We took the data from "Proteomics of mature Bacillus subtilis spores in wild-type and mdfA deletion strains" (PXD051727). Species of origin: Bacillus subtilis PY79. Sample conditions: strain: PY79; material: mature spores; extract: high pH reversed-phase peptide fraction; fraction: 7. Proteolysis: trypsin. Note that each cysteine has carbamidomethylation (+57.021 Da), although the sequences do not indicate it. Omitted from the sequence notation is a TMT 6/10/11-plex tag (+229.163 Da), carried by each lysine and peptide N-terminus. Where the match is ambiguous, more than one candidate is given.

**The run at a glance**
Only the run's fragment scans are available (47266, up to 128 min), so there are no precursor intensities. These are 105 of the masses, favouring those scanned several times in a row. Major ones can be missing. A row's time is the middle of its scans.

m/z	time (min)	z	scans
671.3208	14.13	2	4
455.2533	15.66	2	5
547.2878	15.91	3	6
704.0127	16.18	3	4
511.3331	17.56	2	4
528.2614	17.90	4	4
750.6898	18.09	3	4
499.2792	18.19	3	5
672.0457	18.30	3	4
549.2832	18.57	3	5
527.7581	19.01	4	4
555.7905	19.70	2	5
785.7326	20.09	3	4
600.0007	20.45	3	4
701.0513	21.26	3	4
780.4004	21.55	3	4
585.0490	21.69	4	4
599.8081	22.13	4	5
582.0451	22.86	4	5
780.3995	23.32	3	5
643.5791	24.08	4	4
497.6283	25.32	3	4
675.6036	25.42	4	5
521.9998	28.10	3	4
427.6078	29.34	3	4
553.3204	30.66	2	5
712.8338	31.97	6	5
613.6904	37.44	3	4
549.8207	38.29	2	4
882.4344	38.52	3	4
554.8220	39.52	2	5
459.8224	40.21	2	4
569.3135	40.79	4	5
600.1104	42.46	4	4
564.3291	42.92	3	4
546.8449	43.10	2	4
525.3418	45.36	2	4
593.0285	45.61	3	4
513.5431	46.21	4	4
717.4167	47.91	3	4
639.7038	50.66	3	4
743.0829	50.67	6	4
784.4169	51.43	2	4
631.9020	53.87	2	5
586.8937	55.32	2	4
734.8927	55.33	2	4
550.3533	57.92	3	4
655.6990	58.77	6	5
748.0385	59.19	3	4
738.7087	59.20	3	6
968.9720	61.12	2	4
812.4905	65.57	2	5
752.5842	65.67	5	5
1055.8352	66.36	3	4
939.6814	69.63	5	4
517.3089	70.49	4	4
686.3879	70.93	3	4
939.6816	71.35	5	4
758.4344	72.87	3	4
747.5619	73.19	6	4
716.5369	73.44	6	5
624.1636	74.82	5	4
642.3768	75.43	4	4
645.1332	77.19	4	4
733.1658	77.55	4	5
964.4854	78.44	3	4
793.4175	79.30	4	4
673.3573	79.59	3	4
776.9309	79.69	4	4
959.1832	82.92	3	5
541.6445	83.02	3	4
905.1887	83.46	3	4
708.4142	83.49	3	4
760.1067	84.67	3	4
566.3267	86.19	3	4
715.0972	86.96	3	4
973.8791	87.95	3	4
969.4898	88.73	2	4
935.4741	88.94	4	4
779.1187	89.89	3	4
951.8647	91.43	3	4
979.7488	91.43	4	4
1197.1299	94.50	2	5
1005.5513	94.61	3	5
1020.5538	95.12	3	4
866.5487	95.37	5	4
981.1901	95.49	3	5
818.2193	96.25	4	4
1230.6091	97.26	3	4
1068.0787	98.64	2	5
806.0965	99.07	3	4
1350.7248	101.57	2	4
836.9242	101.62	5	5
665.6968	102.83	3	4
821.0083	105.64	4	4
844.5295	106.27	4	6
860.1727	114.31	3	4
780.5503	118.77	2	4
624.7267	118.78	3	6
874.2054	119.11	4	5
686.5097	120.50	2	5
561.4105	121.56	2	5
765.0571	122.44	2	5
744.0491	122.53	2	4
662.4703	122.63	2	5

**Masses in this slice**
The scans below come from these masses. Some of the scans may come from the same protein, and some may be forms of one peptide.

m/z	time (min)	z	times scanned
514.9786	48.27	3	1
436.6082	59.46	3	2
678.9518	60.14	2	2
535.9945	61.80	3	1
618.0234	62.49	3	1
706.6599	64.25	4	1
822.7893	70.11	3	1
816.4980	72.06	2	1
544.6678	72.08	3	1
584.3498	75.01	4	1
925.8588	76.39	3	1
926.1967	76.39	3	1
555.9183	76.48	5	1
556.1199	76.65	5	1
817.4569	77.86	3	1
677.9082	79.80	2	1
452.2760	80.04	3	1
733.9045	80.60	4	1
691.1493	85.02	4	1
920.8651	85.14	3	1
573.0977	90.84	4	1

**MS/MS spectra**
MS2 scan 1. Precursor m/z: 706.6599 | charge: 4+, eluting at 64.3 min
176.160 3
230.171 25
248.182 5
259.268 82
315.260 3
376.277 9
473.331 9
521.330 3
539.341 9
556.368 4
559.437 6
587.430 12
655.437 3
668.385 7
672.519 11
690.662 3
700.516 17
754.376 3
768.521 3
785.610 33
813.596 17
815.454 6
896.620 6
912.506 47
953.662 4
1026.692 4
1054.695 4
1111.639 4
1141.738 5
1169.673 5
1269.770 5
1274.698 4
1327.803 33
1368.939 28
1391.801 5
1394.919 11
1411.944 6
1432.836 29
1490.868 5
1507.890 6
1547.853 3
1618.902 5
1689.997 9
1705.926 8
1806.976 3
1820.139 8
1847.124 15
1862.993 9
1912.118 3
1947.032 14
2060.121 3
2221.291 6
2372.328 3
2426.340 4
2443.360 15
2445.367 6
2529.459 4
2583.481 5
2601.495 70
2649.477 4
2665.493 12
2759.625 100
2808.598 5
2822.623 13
Fragment matches:
mz,ion
912.506,y5
785.610,a3
1327.803,b9-64
1432.836,y7
230.171,cleaved tag
700.516,b2
813.596,b3
1947.032,y13-64
587.430,b1
672.519,a2
539.341,y2
376.277,y1
1705.926,y10
668.385,y3
559.437,a1
2221.291,b14-64
815.454,y4
1391.801,b9
1141.738,b7-64
1490.868,b10-64
1269.770,y6
1618.902,y9
953.662,b5-64
2060.121,y14-64
1547.853,y8
690.662,p-64^4+
1806.976,y11
1912.118,b11
521.330,y2-18
Proposed sequence: KLIM[+15.9949]GTSADYKPFEYK
Confidence in the match: 99%
Protein: Arginine-binding extracellular protein ArtP (artP, P54535)

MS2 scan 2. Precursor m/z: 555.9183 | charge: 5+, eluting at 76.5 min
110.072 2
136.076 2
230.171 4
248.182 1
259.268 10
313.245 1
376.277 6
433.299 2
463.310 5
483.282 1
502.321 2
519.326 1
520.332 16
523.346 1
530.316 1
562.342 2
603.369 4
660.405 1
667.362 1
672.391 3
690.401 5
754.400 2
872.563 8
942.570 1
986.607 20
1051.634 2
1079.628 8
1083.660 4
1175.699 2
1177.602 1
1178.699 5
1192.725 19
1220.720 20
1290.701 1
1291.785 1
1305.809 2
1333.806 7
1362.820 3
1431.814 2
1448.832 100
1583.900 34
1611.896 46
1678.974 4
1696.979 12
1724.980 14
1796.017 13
Fragment matches:
mz,ion
1448.832,b9
1611.896,b10
1583.900,a10
986.607,b5
1220.720,b7
1192.725,a7
520.332,y3
1724.980,b11
1796.017,b12
1696.979,a11
872.563,b4
1333.806,b8
376.277,y1
690.401,y5-64
463.310,y2
603.369,y4-64
1083.660,b6
230.171,cleaved tag
754.400,y5
1305.809,a8
1431.814,b9-17
502.321,y3-18
110.072,imm H
136.076,imm Y
530.316,GKD internal
667.362,y4
Proposed sequence: LGKDNPHLDYIAILSM[+15.9949]GSK
Confidence in the match: 99%
Protein: Oligoribonuclease NrnB (nrnB, O31824)

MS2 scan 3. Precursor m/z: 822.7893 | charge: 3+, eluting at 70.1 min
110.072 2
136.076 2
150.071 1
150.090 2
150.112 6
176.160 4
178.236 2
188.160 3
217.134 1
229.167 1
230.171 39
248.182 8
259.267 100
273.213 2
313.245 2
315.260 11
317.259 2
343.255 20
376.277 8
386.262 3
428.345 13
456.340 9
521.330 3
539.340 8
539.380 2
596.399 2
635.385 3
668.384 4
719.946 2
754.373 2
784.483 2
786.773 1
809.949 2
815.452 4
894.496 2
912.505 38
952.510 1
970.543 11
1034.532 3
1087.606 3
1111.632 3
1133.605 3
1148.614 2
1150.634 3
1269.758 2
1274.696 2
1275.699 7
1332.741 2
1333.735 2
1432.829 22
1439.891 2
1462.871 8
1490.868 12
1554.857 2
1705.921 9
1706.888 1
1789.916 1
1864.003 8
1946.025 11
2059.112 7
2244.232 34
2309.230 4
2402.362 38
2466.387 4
Against scan 1, the neutral mass is about 357.26 Da lighter. The peaks in common include that scan's y1, y2, y3, y4, y5, y6, y7 and y10. Moved by the same mass: that scan's b2 to 343.255 (b1 here), b3 to 456.340 (b2 here), b9 to 1034.532 (b8 here), b11 to 1554.857 (b10 here).
Fragment matches:
mz,ion
230.171,cleaved tag
912.505,y5
1432.829,y7
343.255,b1
428.345,a2
1490.868,b10-64
315.260,a1
970.543,b8-64
456.340,b2
1705.921,y10
539.340,y2
376.277,y1
1864.003,y12
815.452,y4
668.384,y3
635.385,y6^2+
1034.532,b8
521.330,y2-18
1133.605,b9-64
809.949,y9^2+
784.483,b6-64
136.076,imm Y
596.399,b4-64
539.380,b3-64
1554.857,b10
1269.758,y6
894.496,y5-18
Proposed sequence: LIM[+15.9949]GTSADYKPFEYK
Confidence in the match: 99%
Protein: Arginine-binding extracellular protein ArtP (artP, P54535)

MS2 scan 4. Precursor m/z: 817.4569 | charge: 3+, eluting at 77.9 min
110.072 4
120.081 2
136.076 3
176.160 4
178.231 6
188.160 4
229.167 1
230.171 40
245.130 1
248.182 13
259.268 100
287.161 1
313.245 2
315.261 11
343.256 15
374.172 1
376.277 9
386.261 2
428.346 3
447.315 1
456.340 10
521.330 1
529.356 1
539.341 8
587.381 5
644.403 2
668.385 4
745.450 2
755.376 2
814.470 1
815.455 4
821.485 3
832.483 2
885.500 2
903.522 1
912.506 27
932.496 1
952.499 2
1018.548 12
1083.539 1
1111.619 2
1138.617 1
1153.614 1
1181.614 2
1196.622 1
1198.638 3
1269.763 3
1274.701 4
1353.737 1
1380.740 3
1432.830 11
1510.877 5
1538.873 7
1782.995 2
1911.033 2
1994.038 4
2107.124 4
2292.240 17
Relative to scan 3, this peptide measures about 16.00 Da lighter. Shared peaks include scan 3's b2, y1, y2, y3, y4, y5, y6 and y7. Moved by the same mass: scan 3's b8 to 1018.548, b10 to 1538.873.
Fragment matches:
mz,ion
230.171,cleaved tag
912.506,y5
343.256,b1
1018.548,b8
315.261,a1
1432.830,y7
456.340,b2
376.277,y1
539.341,y2
1538.873,b10
1510.877,a10
587.381,b3
668.385,y3
815.455,y4
1269.763,y6
136.076,imm Y
428.346,a2
745.450,b5
644.403,b4
1181.614,b9
120.081,imm F
832.483,b6
1782.995,b12
521.330,y2-18
903.522,b7
814.470,b6-18
374.172,PFE internal
1153.614,a9
932.496,y12^2+
Proposed sequence: LIMGTSADYKPFEYK
Confidence in the match: 99%
Protein: Arginine-binding extracellular protein ArtP (artP, P54535)

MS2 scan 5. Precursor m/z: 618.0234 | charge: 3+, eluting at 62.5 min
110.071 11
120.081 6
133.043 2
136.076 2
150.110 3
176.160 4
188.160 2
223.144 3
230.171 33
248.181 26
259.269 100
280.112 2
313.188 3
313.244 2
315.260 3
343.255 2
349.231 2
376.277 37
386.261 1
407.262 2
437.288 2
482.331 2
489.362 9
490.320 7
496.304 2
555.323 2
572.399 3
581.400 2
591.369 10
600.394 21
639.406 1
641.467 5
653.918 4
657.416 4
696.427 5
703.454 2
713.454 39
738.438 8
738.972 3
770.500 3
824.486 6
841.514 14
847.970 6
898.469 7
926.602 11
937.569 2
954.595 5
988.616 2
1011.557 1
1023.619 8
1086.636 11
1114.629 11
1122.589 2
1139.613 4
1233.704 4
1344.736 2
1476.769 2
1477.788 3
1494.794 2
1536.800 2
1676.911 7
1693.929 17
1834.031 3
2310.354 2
Fragment matches:
mz,ion
713.454,b4
376.277,y1
230.171,cleaved tag
841.514,b5
1114.629,b7
926.602,a6
1086.636,a7
591.369,y3
738.438,y4
490.320,y2
898.469,y5
824.486,b5-17
120.081,imm F
954.595,b6
696.427,b4-17
1139.613,y7
315.260,a1
343.255,b1
1344.736,b9-18
133.043,imm C(cam)
937.569,b6-17
482.331,b2-17
1122.589,y7-17
581.400,b3-17
1011.557,y6
Proposed sequence: LRVDQICFTNK
Confidence in the match: 99%
Protein: Uncharacterized protein YozO (yozO, O31847)

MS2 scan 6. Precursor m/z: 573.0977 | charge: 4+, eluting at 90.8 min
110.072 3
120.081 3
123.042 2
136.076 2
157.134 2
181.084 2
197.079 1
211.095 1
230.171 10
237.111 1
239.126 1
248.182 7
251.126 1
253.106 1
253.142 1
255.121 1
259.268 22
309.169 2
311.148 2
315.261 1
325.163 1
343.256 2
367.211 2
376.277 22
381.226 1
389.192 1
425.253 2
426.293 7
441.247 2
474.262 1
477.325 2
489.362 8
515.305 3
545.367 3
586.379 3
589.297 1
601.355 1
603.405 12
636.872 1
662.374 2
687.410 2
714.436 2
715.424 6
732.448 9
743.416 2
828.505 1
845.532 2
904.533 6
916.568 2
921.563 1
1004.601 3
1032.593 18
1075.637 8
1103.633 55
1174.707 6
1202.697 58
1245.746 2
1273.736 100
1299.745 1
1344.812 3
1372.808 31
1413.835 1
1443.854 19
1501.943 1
Fragment matches: none
Proposed sequence: unassigned

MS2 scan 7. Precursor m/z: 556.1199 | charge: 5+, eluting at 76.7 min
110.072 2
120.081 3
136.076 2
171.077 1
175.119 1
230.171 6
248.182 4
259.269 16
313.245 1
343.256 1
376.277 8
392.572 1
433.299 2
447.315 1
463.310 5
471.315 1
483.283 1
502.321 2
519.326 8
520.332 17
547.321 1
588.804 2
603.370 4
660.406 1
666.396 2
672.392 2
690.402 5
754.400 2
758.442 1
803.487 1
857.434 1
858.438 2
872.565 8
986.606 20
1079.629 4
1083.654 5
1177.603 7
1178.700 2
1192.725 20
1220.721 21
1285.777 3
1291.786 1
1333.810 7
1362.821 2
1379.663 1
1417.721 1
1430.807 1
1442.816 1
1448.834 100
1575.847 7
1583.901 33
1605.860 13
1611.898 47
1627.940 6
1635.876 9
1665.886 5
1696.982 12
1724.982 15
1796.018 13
Fragment matches:
mz,ion
1448.834,b9
1611.898,b10
1583.901,a10
1220.721,b7
1192.725,a7
986.606,b5
520.332,y3
1724.982,b11
1796.018,b12
1696.982,a11
872.565,b4
376.277,y1
1333.810,b8
230.171,cleaved tag
690.402,y5-64
463.310,y2
1083.654,b6
603.370,y4-64
110.072,imm H
136.076,imm Y
502.321,y3-18
754.400,y5
343.256,b1
803.487,y6-64
Proposed sequence: LGKDNPHLDYIAILSM[+15.9949]GSK picked at isotope +1
Confidence in the match: 99%
Protein: Oligoribonuclease NrnB (nrnB, O31824)

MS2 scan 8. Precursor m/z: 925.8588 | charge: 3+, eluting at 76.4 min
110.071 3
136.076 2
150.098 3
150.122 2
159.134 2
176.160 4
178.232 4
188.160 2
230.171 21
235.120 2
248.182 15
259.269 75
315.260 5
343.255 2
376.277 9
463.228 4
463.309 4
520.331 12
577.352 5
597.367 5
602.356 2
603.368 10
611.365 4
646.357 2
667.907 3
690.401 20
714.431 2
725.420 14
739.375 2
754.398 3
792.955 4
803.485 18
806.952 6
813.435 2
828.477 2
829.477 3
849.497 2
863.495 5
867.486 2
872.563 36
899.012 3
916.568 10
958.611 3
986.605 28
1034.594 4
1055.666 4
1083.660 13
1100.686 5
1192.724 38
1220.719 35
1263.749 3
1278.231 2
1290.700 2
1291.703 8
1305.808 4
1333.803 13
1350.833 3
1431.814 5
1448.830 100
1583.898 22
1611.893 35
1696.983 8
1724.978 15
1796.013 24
The same neutral mass as scan 2, at another charge and at about the same time. The peaks in common include that scan's b9, b10, b11, b12, y1, y2, y3 and y5.
Fragment matches:
mz,ion
1448.830,b9
1192.724,a7
872.563,b4
1220.719,b7
1611.893,b10
986.605,b5
1796.013,b12
1583.898,a10
230.171,cleaved tag
690.401,y5-64
803.485,y6-64
1724.978,b11
1083.660,b6
1333.803,b8
520.331,y3
603.368,y4-64
916.568,y7-64
376.277,y1
1696.983,a11
1431.814,b9-17
315.260,a1
1100.686,y9-64
1305.808,a8
463.309,y2
1055.666,a6
463.228,PHLD internal
754.398,y5
110.071,imm H
958.611,a5
1263.749,y10-64
343.255,b1
235.120,PH internal
136.076,imm Y
867.486,y6
739.375,PHLDYI internal
Proposed sequence: LGKDNPHLDYIAILSM[+15.9949]GSK
Confidence in the match: 99%
Protein: Oligoribonuclease NrnB (nrnB, O31824)

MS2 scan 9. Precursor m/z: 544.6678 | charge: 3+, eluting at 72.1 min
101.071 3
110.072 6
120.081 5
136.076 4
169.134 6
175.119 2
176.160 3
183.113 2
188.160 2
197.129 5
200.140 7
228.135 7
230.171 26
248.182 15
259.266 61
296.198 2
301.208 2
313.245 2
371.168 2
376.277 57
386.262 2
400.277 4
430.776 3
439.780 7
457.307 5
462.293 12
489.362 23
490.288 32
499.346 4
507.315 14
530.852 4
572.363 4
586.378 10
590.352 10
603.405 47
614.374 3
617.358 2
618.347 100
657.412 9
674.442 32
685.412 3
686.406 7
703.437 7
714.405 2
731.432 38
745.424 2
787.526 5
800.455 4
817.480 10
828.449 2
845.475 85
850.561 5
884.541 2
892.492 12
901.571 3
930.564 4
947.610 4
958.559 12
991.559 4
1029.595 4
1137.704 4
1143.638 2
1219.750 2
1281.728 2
Fragment matches:
mz,ion
618.347,b3
845.475,b5
376.277,y1
603.405,y3
731.432,b4
674.442,y4
490.288,b2
230.171,cleaved tag
489.362,y2
958.559,b6
462.293,a2
590.352,a3
817.480,a5
586.378,y3-17
657.412,y4-17
703.437,a4
200.140,IN-28 internal
228.135,IN internal
787.526,y5
136.076,imm Y
1029.595,b7
930.564,a6
901.571,y6
101.071,imm Q
1143.638,b8
714.405,b4-17
884.541,y6-17
828.449,b5-17
Proposed sequence: PYQINIANIK
Confidence in the match: 99%
Protein: Uncharacterized protein YdgA (ydgA, P96699)

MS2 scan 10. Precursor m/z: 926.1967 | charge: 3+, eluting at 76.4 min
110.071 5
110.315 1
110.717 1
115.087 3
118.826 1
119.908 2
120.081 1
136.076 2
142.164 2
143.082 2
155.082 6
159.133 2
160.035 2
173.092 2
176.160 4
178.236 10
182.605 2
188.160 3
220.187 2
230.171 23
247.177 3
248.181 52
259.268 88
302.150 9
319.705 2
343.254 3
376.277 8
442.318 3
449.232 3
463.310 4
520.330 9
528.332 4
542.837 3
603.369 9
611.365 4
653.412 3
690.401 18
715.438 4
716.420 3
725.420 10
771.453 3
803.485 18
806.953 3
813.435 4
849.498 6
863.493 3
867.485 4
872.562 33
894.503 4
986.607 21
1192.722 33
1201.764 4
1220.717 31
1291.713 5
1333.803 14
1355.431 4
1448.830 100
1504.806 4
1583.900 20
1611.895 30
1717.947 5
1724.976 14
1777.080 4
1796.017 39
Fragment matches:
mz,ion
1448.830,b9
1796.017,b12
872.562,b4
1192.722,a7
1220.717,b7
1611.895,b10
230.171,cleaved tag
986.607,b5
1583.900,a10
803.485,y6-64
690.401,y5-64
1724.976,b11
1333.803,b8
520.330,y3
603.369,y4-64
376.277,y1
110.071,imm H
463.310,y2
867.485,y6
343.254,b1
136.076,imm Y
Proposed sequence: LGKDNPHLDYIAILSM[+15.9949]GSK picked at isotope +1
Confidence in the match: 99%
Protein: Oligoribonuclease NrnB (nrnB, O31824)

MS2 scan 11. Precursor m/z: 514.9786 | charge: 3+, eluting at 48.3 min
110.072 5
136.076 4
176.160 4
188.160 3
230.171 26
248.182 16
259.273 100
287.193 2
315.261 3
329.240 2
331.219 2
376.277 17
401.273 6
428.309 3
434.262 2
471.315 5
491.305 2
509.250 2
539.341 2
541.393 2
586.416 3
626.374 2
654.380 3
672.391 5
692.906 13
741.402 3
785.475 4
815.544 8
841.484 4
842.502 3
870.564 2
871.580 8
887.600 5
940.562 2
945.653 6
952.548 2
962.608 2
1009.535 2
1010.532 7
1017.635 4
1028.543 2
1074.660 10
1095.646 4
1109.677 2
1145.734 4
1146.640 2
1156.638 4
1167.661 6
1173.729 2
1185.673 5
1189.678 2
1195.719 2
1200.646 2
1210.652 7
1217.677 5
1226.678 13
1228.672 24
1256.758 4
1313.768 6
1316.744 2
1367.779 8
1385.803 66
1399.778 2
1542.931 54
Fragment matches:
mz,ion
1542.931,p
230.171,cleaved tag
376.277,y1
1167.661,b6
1109.677,y5
962.608,y4
287.193,b1
434.262,b2
491.305,y2
Proposed sequence: GFFNKDK
Confidence in the match: 90%
Protein: Small, acid-soluble spore protein J (sspJ, Q7WY58)

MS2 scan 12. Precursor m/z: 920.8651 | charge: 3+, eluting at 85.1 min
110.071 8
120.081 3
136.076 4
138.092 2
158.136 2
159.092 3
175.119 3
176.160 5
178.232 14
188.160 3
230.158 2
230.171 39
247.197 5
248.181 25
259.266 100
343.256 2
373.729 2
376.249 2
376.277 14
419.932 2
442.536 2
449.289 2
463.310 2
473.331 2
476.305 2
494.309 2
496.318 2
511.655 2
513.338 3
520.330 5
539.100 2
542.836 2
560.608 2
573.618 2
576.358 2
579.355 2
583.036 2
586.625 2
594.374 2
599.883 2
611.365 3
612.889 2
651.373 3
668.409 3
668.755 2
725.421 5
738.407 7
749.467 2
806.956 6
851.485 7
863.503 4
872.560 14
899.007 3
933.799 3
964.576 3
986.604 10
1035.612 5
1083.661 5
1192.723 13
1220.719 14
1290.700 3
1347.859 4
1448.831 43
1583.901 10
Fragment matches:
mz,ion
1448.831,b9
230.171,cleaved tag
872.560,b4
1220.719,b7
376.277,y1
1192.723,a7
986.604,b5
110.071,imm H
851.485,y6
738.407,y5
1035.612,y8
1083.661,b6
520.330,y3
136.076,imm Y
651.373,y4
964.576,y7
463.310,y2
343.256,b1
Proposed sequence: LGKDNPHLDYIAILSMGSK picked at isotope +1
Confidence in the match: 99%
Protein: Oligoribonuclease NrnB (nrnB, O31824)

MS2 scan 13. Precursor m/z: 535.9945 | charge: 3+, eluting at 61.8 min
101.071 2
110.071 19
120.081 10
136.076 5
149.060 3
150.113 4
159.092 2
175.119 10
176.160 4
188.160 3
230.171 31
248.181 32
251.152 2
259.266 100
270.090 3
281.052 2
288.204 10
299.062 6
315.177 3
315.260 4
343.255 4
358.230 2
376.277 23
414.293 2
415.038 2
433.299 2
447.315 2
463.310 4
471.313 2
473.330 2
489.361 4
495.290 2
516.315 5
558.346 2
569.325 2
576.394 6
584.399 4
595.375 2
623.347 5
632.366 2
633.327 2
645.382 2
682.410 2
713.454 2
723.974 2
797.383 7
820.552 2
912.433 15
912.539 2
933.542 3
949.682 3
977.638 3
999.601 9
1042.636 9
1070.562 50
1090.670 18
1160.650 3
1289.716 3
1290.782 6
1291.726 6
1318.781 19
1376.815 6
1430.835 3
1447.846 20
Fragment matches:
mz,ion
230.171,cleaved tag
1318.781,b8
1090.670,b6
288.204,y2
175.119,y1
120.081,imm F
1290.782,a8
516.315,y4
343.255,b1
315.260,a1
632.366,y9^2+
595.375,b7^2+
414.293,b2
Proposed sequence: LAFGKDVEIR
Confidence in the match: 98%
Protein: Oligoribonuclease NrnB (nrnB, O31824)

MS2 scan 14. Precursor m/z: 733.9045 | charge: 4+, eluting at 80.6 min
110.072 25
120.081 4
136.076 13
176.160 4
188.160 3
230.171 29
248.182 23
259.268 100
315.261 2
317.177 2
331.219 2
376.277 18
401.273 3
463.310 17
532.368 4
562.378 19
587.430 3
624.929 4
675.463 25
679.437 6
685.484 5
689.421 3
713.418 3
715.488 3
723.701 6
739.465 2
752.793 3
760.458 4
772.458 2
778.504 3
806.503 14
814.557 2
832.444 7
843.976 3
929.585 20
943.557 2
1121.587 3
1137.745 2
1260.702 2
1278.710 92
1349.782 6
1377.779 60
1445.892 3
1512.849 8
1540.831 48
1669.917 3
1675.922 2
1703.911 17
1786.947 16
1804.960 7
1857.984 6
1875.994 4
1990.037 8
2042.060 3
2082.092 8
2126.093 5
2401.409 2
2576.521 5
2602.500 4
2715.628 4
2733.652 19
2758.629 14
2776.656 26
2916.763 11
Fragment matches:
mz,ion
1278.710,b7
1377.779,b8
1540.831,b9
230.171,cleaved tag
110.072,imm H
675.463,y4
929.585,b4
562.378,y3
376.277,y1
463.310,y2
1703.911,b10
1786.947,b11-18
806.503,y5
136.076,imm Y
1512.849,a9
1990.037,b13
1804.960,b11
1349.782,a8
1857.984,b12-18
120.081,imm F
1875.994,b12
587.430,b1
715.488,b2
1260.702,b7-18
943.557,y6
1675.922,a10
814.557,b3
Proposed sequence: KQVDFSDVYYTANHMIVSK
Confidence in the match: 99%
Protein: Arginine-binding extracellular protein ArtP (artP, P54535)

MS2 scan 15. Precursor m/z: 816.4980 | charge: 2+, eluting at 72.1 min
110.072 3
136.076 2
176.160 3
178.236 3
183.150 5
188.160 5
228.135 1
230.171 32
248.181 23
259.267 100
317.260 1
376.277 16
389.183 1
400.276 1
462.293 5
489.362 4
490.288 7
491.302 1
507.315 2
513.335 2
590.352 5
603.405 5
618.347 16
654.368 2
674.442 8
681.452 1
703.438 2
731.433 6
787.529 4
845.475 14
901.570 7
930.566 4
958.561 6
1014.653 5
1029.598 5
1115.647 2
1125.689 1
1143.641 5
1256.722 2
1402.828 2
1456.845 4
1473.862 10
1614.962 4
The same neutral mass as scan 9, at another charge and at about the same time. The peaks in common include scan 9's b7, b8, y1, y2, y3, y4, y5 and y6.
Fragment matches:
mz,ion
230.171,cleaved tag
376.277,y1
618.347,b3
845.475,b5
674.442,y4
901.570,y6
490.288,b2
731.433,b4
958.561,b6
1029.598,b7
462.293,a2
1143.641,b8
603.405,y3
590.352,a3
1014.653,y7
489.362,y2
930.566,a6
787.529,y5
136.076,imm Y
1256.722,b9
1115.647,a8
703.438,a4
1125.689,y8-17
Proposed sequence: PYQINIANIK
Confidence in the match: 99%
Protein: Uncharacterized protein YdgA (ydgA, P96699)

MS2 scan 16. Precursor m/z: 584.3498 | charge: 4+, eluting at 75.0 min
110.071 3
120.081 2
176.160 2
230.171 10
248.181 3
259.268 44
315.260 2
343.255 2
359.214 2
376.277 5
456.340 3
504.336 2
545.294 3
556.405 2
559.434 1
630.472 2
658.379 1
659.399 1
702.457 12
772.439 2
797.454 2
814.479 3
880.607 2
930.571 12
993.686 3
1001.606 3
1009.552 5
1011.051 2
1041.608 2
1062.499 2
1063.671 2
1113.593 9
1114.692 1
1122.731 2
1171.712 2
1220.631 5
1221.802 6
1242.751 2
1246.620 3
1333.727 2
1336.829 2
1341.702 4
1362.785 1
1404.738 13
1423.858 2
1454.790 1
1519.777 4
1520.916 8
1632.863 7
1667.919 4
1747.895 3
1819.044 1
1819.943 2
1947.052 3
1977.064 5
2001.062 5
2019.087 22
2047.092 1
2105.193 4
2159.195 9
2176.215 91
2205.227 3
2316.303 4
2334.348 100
Fragment matches:
mz,ion
230.171,cleaved tag
1113.593,b7
1520.916,y9
1221.802,y6
376.277,y1
1341.702,b9
993.686,y4
814.479,b4
545.294,b2
1122.731,y5
797.454,b4-17
1423.858,y8
120.081,imm F
880.607,y3
1336.829,y7
359.214,b1
1454.790,b10
658.379,b3
659.399,y12^3+
Proposed sequence: EWIRPSDVELFKK
Confidence in the match: 90%
Protein: N-acetylglucosamine-6-phosphate deacetylase (nagA, O34450)

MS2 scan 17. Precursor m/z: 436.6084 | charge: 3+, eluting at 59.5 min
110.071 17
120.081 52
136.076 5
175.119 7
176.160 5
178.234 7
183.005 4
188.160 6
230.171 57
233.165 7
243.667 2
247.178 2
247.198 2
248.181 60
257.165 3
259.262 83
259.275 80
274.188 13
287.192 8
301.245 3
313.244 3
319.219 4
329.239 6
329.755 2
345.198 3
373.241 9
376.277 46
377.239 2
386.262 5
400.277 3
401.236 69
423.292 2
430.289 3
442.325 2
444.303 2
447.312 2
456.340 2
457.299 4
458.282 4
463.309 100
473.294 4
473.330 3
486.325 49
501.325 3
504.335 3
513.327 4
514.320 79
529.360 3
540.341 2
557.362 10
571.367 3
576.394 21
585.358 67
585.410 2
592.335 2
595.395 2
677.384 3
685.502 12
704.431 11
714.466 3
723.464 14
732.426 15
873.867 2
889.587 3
Fragment matches:
mz,ion
463.309,y2
514.320,b3
401.236,b2
585.358,b4
230.171,cleaved tag
120.081,imm F
486.325,a3
376.277,y1
576.394,y3
732.426,b5
723.464,y4
704.431,a5
557.362,a4
373.241,a2
287.192,b1
Proposed sequence: GNIAFISK
Confidence in the match: 98%
Protein: N-acetylglucosamine-6-phosphate deacetylase (nagA, O34450)

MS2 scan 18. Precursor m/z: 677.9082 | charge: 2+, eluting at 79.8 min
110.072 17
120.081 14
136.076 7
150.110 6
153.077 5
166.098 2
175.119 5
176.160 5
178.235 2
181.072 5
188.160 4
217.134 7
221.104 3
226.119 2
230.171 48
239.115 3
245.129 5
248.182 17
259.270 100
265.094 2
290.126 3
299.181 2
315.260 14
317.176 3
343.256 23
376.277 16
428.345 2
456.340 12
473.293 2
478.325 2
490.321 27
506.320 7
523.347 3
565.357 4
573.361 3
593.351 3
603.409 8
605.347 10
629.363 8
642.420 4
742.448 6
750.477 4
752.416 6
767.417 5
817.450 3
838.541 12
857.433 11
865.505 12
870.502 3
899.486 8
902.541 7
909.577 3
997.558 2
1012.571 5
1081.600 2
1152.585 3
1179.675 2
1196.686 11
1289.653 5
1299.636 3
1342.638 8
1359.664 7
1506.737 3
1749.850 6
Fragment matches:
mz,ion
230.171,cleaved tag
490.321,y2
343.256,b1
376.277,y1
315.260,a1
120.081,imm F
456.340,b2
865.505,b5
605.347,y3
899.486,y5
603.409,b3
752.416,y4
1012.571,y6
750.477,b4
473.293,y2-17
428.345,a2
Proposed sequence: IIFFDNK
Confidence in the match: 99%
Protein: Uncharacterized protein YozO (yozO, O31847)

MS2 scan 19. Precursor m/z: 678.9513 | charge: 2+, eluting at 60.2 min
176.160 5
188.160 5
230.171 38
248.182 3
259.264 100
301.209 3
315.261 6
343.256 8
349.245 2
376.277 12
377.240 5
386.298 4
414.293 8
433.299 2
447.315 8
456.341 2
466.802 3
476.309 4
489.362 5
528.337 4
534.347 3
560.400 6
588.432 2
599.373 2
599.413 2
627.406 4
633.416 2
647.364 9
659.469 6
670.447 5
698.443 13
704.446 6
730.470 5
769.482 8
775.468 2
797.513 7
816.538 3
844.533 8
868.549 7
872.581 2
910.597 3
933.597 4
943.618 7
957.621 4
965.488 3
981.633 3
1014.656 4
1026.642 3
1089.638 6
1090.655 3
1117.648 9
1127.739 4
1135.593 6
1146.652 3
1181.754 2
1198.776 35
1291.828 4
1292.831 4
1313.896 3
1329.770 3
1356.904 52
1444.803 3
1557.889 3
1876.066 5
Fragment matches: none
Proposed sequence: none found
Some peaks fit a peptide that may have been co-isolated: KQEICIVAVTGK (3+), giving y1 376.277, y2 433.299, y3 534.347, y4 633.416, y5 704.446, b3 844.533, b5 1117.648

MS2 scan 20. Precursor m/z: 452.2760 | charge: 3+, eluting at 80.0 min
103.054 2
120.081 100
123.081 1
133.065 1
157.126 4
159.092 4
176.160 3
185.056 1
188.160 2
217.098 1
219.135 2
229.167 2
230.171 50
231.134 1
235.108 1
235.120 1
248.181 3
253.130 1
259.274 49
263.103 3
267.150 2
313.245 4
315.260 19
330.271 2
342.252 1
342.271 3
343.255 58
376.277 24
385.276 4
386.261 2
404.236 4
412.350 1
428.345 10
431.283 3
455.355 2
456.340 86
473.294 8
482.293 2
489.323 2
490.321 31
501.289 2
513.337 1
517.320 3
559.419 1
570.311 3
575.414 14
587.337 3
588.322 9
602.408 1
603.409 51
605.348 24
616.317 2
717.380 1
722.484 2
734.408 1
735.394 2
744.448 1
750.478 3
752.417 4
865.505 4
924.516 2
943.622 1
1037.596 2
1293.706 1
Same neutral mass as scan 18, in a different charge state and at about the same time. The peaks in common include scan 18's b2, b3, b4, b5, y1, y2, y3 and y4.
Fragment matches:
mz,ion
120.081,imm F
456.340,b2
343.255,b1
603.409,b3
230.171,cleaved tag
490.321,y2
376.277,y1
605.348,y3
315.260,a1
575.414,a3
428.345,a2
588.322,y3-17
473.294,y2-17
752.417,y4
865.505,b5
587.337,y3-18
750.478,b4
263.103,FD internal
722.484,a4
735.394,y4-17
734.408,y4-18
235.108,FD-28 internal
Proposed sequence: IIFFDNK
Confidence in the match: 99%
Protein: Uncharacterized protein YozO (yozO, O31847)

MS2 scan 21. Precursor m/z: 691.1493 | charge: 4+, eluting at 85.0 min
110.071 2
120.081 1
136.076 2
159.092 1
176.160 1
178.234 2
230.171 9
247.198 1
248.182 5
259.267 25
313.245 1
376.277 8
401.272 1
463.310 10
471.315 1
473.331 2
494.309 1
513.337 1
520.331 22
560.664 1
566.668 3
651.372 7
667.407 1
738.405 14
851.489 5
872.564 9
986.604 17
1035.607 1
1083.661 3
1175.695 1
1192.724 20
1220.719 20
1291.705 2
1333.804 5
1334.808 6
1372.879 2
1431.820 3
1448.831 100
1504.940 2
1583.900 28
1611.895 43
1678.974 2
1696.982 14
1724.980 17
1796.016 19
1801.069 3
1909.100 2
Fragment matches:
mz,ion
1448.831,b9
1611.895,b10
1583.900,a10
520.331,y3
1220.719,b7
1192.724,a7
1796.016,b12
986.604,b5
1724.980,b11
738.405,y5
1696.982,a11
463.310,y2
230.171,cleaved tag
872.564,b4
376.277,y1
651.372,y4
1334.808,b8 M+1
851.489,y6
1333.804,b8
1083.661,b6
110.071,imm H
1909.100,b13
136.076,imm Y
667.407,b8^2+
1035.607,y8
Proposed sequence: LGKDNPHLDYIAILSMGSK picked at isotope +2
Confidence in the match: 99%
Protein: Oligoribonuclease NrnB (nrnB, O31824)

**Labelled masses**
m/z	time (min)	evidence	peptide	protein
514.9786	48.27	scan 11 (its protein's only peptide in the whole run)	GFFNKDK	sspJ (rests on one peptide)
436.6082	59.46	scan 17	GNIAFISK	nagA
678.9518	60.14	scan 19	unassigned	-
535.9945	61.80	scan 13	LAFGKDVEIR	nrnB
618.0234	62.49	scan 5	LRVDQICFTNK	yozO
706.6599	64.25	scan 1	KLIM[+15.9949]GTSADYKPFEYK	artP
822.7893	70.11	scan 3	LIM[+15.9949]GTSADYKPFEYK	artP
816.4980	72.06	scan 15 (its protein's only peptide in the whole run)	PYQINIANIK	ydgA (rests on one peptide)
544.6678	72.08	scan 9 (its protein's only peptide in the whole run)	PYQINIANIK	ydgA (rests on one peptide)
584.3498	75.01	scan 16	EWIRPSDVELFKK	nagA
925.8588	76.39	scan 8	LGKDNPHLDYIAILSM[+15.9949]GSK	nrnB
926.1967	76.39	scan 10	LGKDNPHLDYIAILSM[+15.9949]GSK picked at isotope +1	nrnB
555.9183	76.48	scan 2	LGKDNPHLDYIAILSM[+15.9949]GSK	nrnB
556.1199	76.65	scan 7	LGKDNPHLDYIAILSM[+15.9949]GSK picked at isotope +1	nrnB
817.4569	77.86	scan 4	LIMGTSADYKPFEYK	artP
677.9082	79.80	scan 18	IIFFDNK	yozO
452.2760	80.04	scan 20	IIFFDNK	yozO
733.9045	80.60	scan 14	KQVDFSDVYYTANHMIVSK	artP
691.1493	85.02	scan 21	LGKDNPHLDYIAILSMGSK picked at isotope +2	nrnB
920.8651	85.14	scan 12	LGKDNPHLDYIAILSMGSK picked at isotope +1	nrnB
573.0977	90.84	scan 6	unassigned	-

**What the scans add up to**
- Scans 1, 3, 4 and 14: 3 peptides of Arginine-binding extracellular protein ArtP (artP, P54535). These scans cover residues 33-48 and 106-124 of its 255 residues.
- Scans 2, 7, 8, 10, 12, 13 and 21: 2 peptides of Oligoribonuclease NrnB (nrnB, O31824). These scans cover residues 21-30 and 240-258 of its 399 residues.
- Scans 5, 18 and 20: 2 peptides of Uncharacterized protein YozO (yozO, O31847). These scans cover residues 31-41 and 43-49 of its 114 residues.
- Scans 16 and 17: 2 peptides of N-acetylglucosamine-6-phosphate deacetylase (nagA, O34450). These scans cover residues 151-163 and 384-391 of its 396 residues.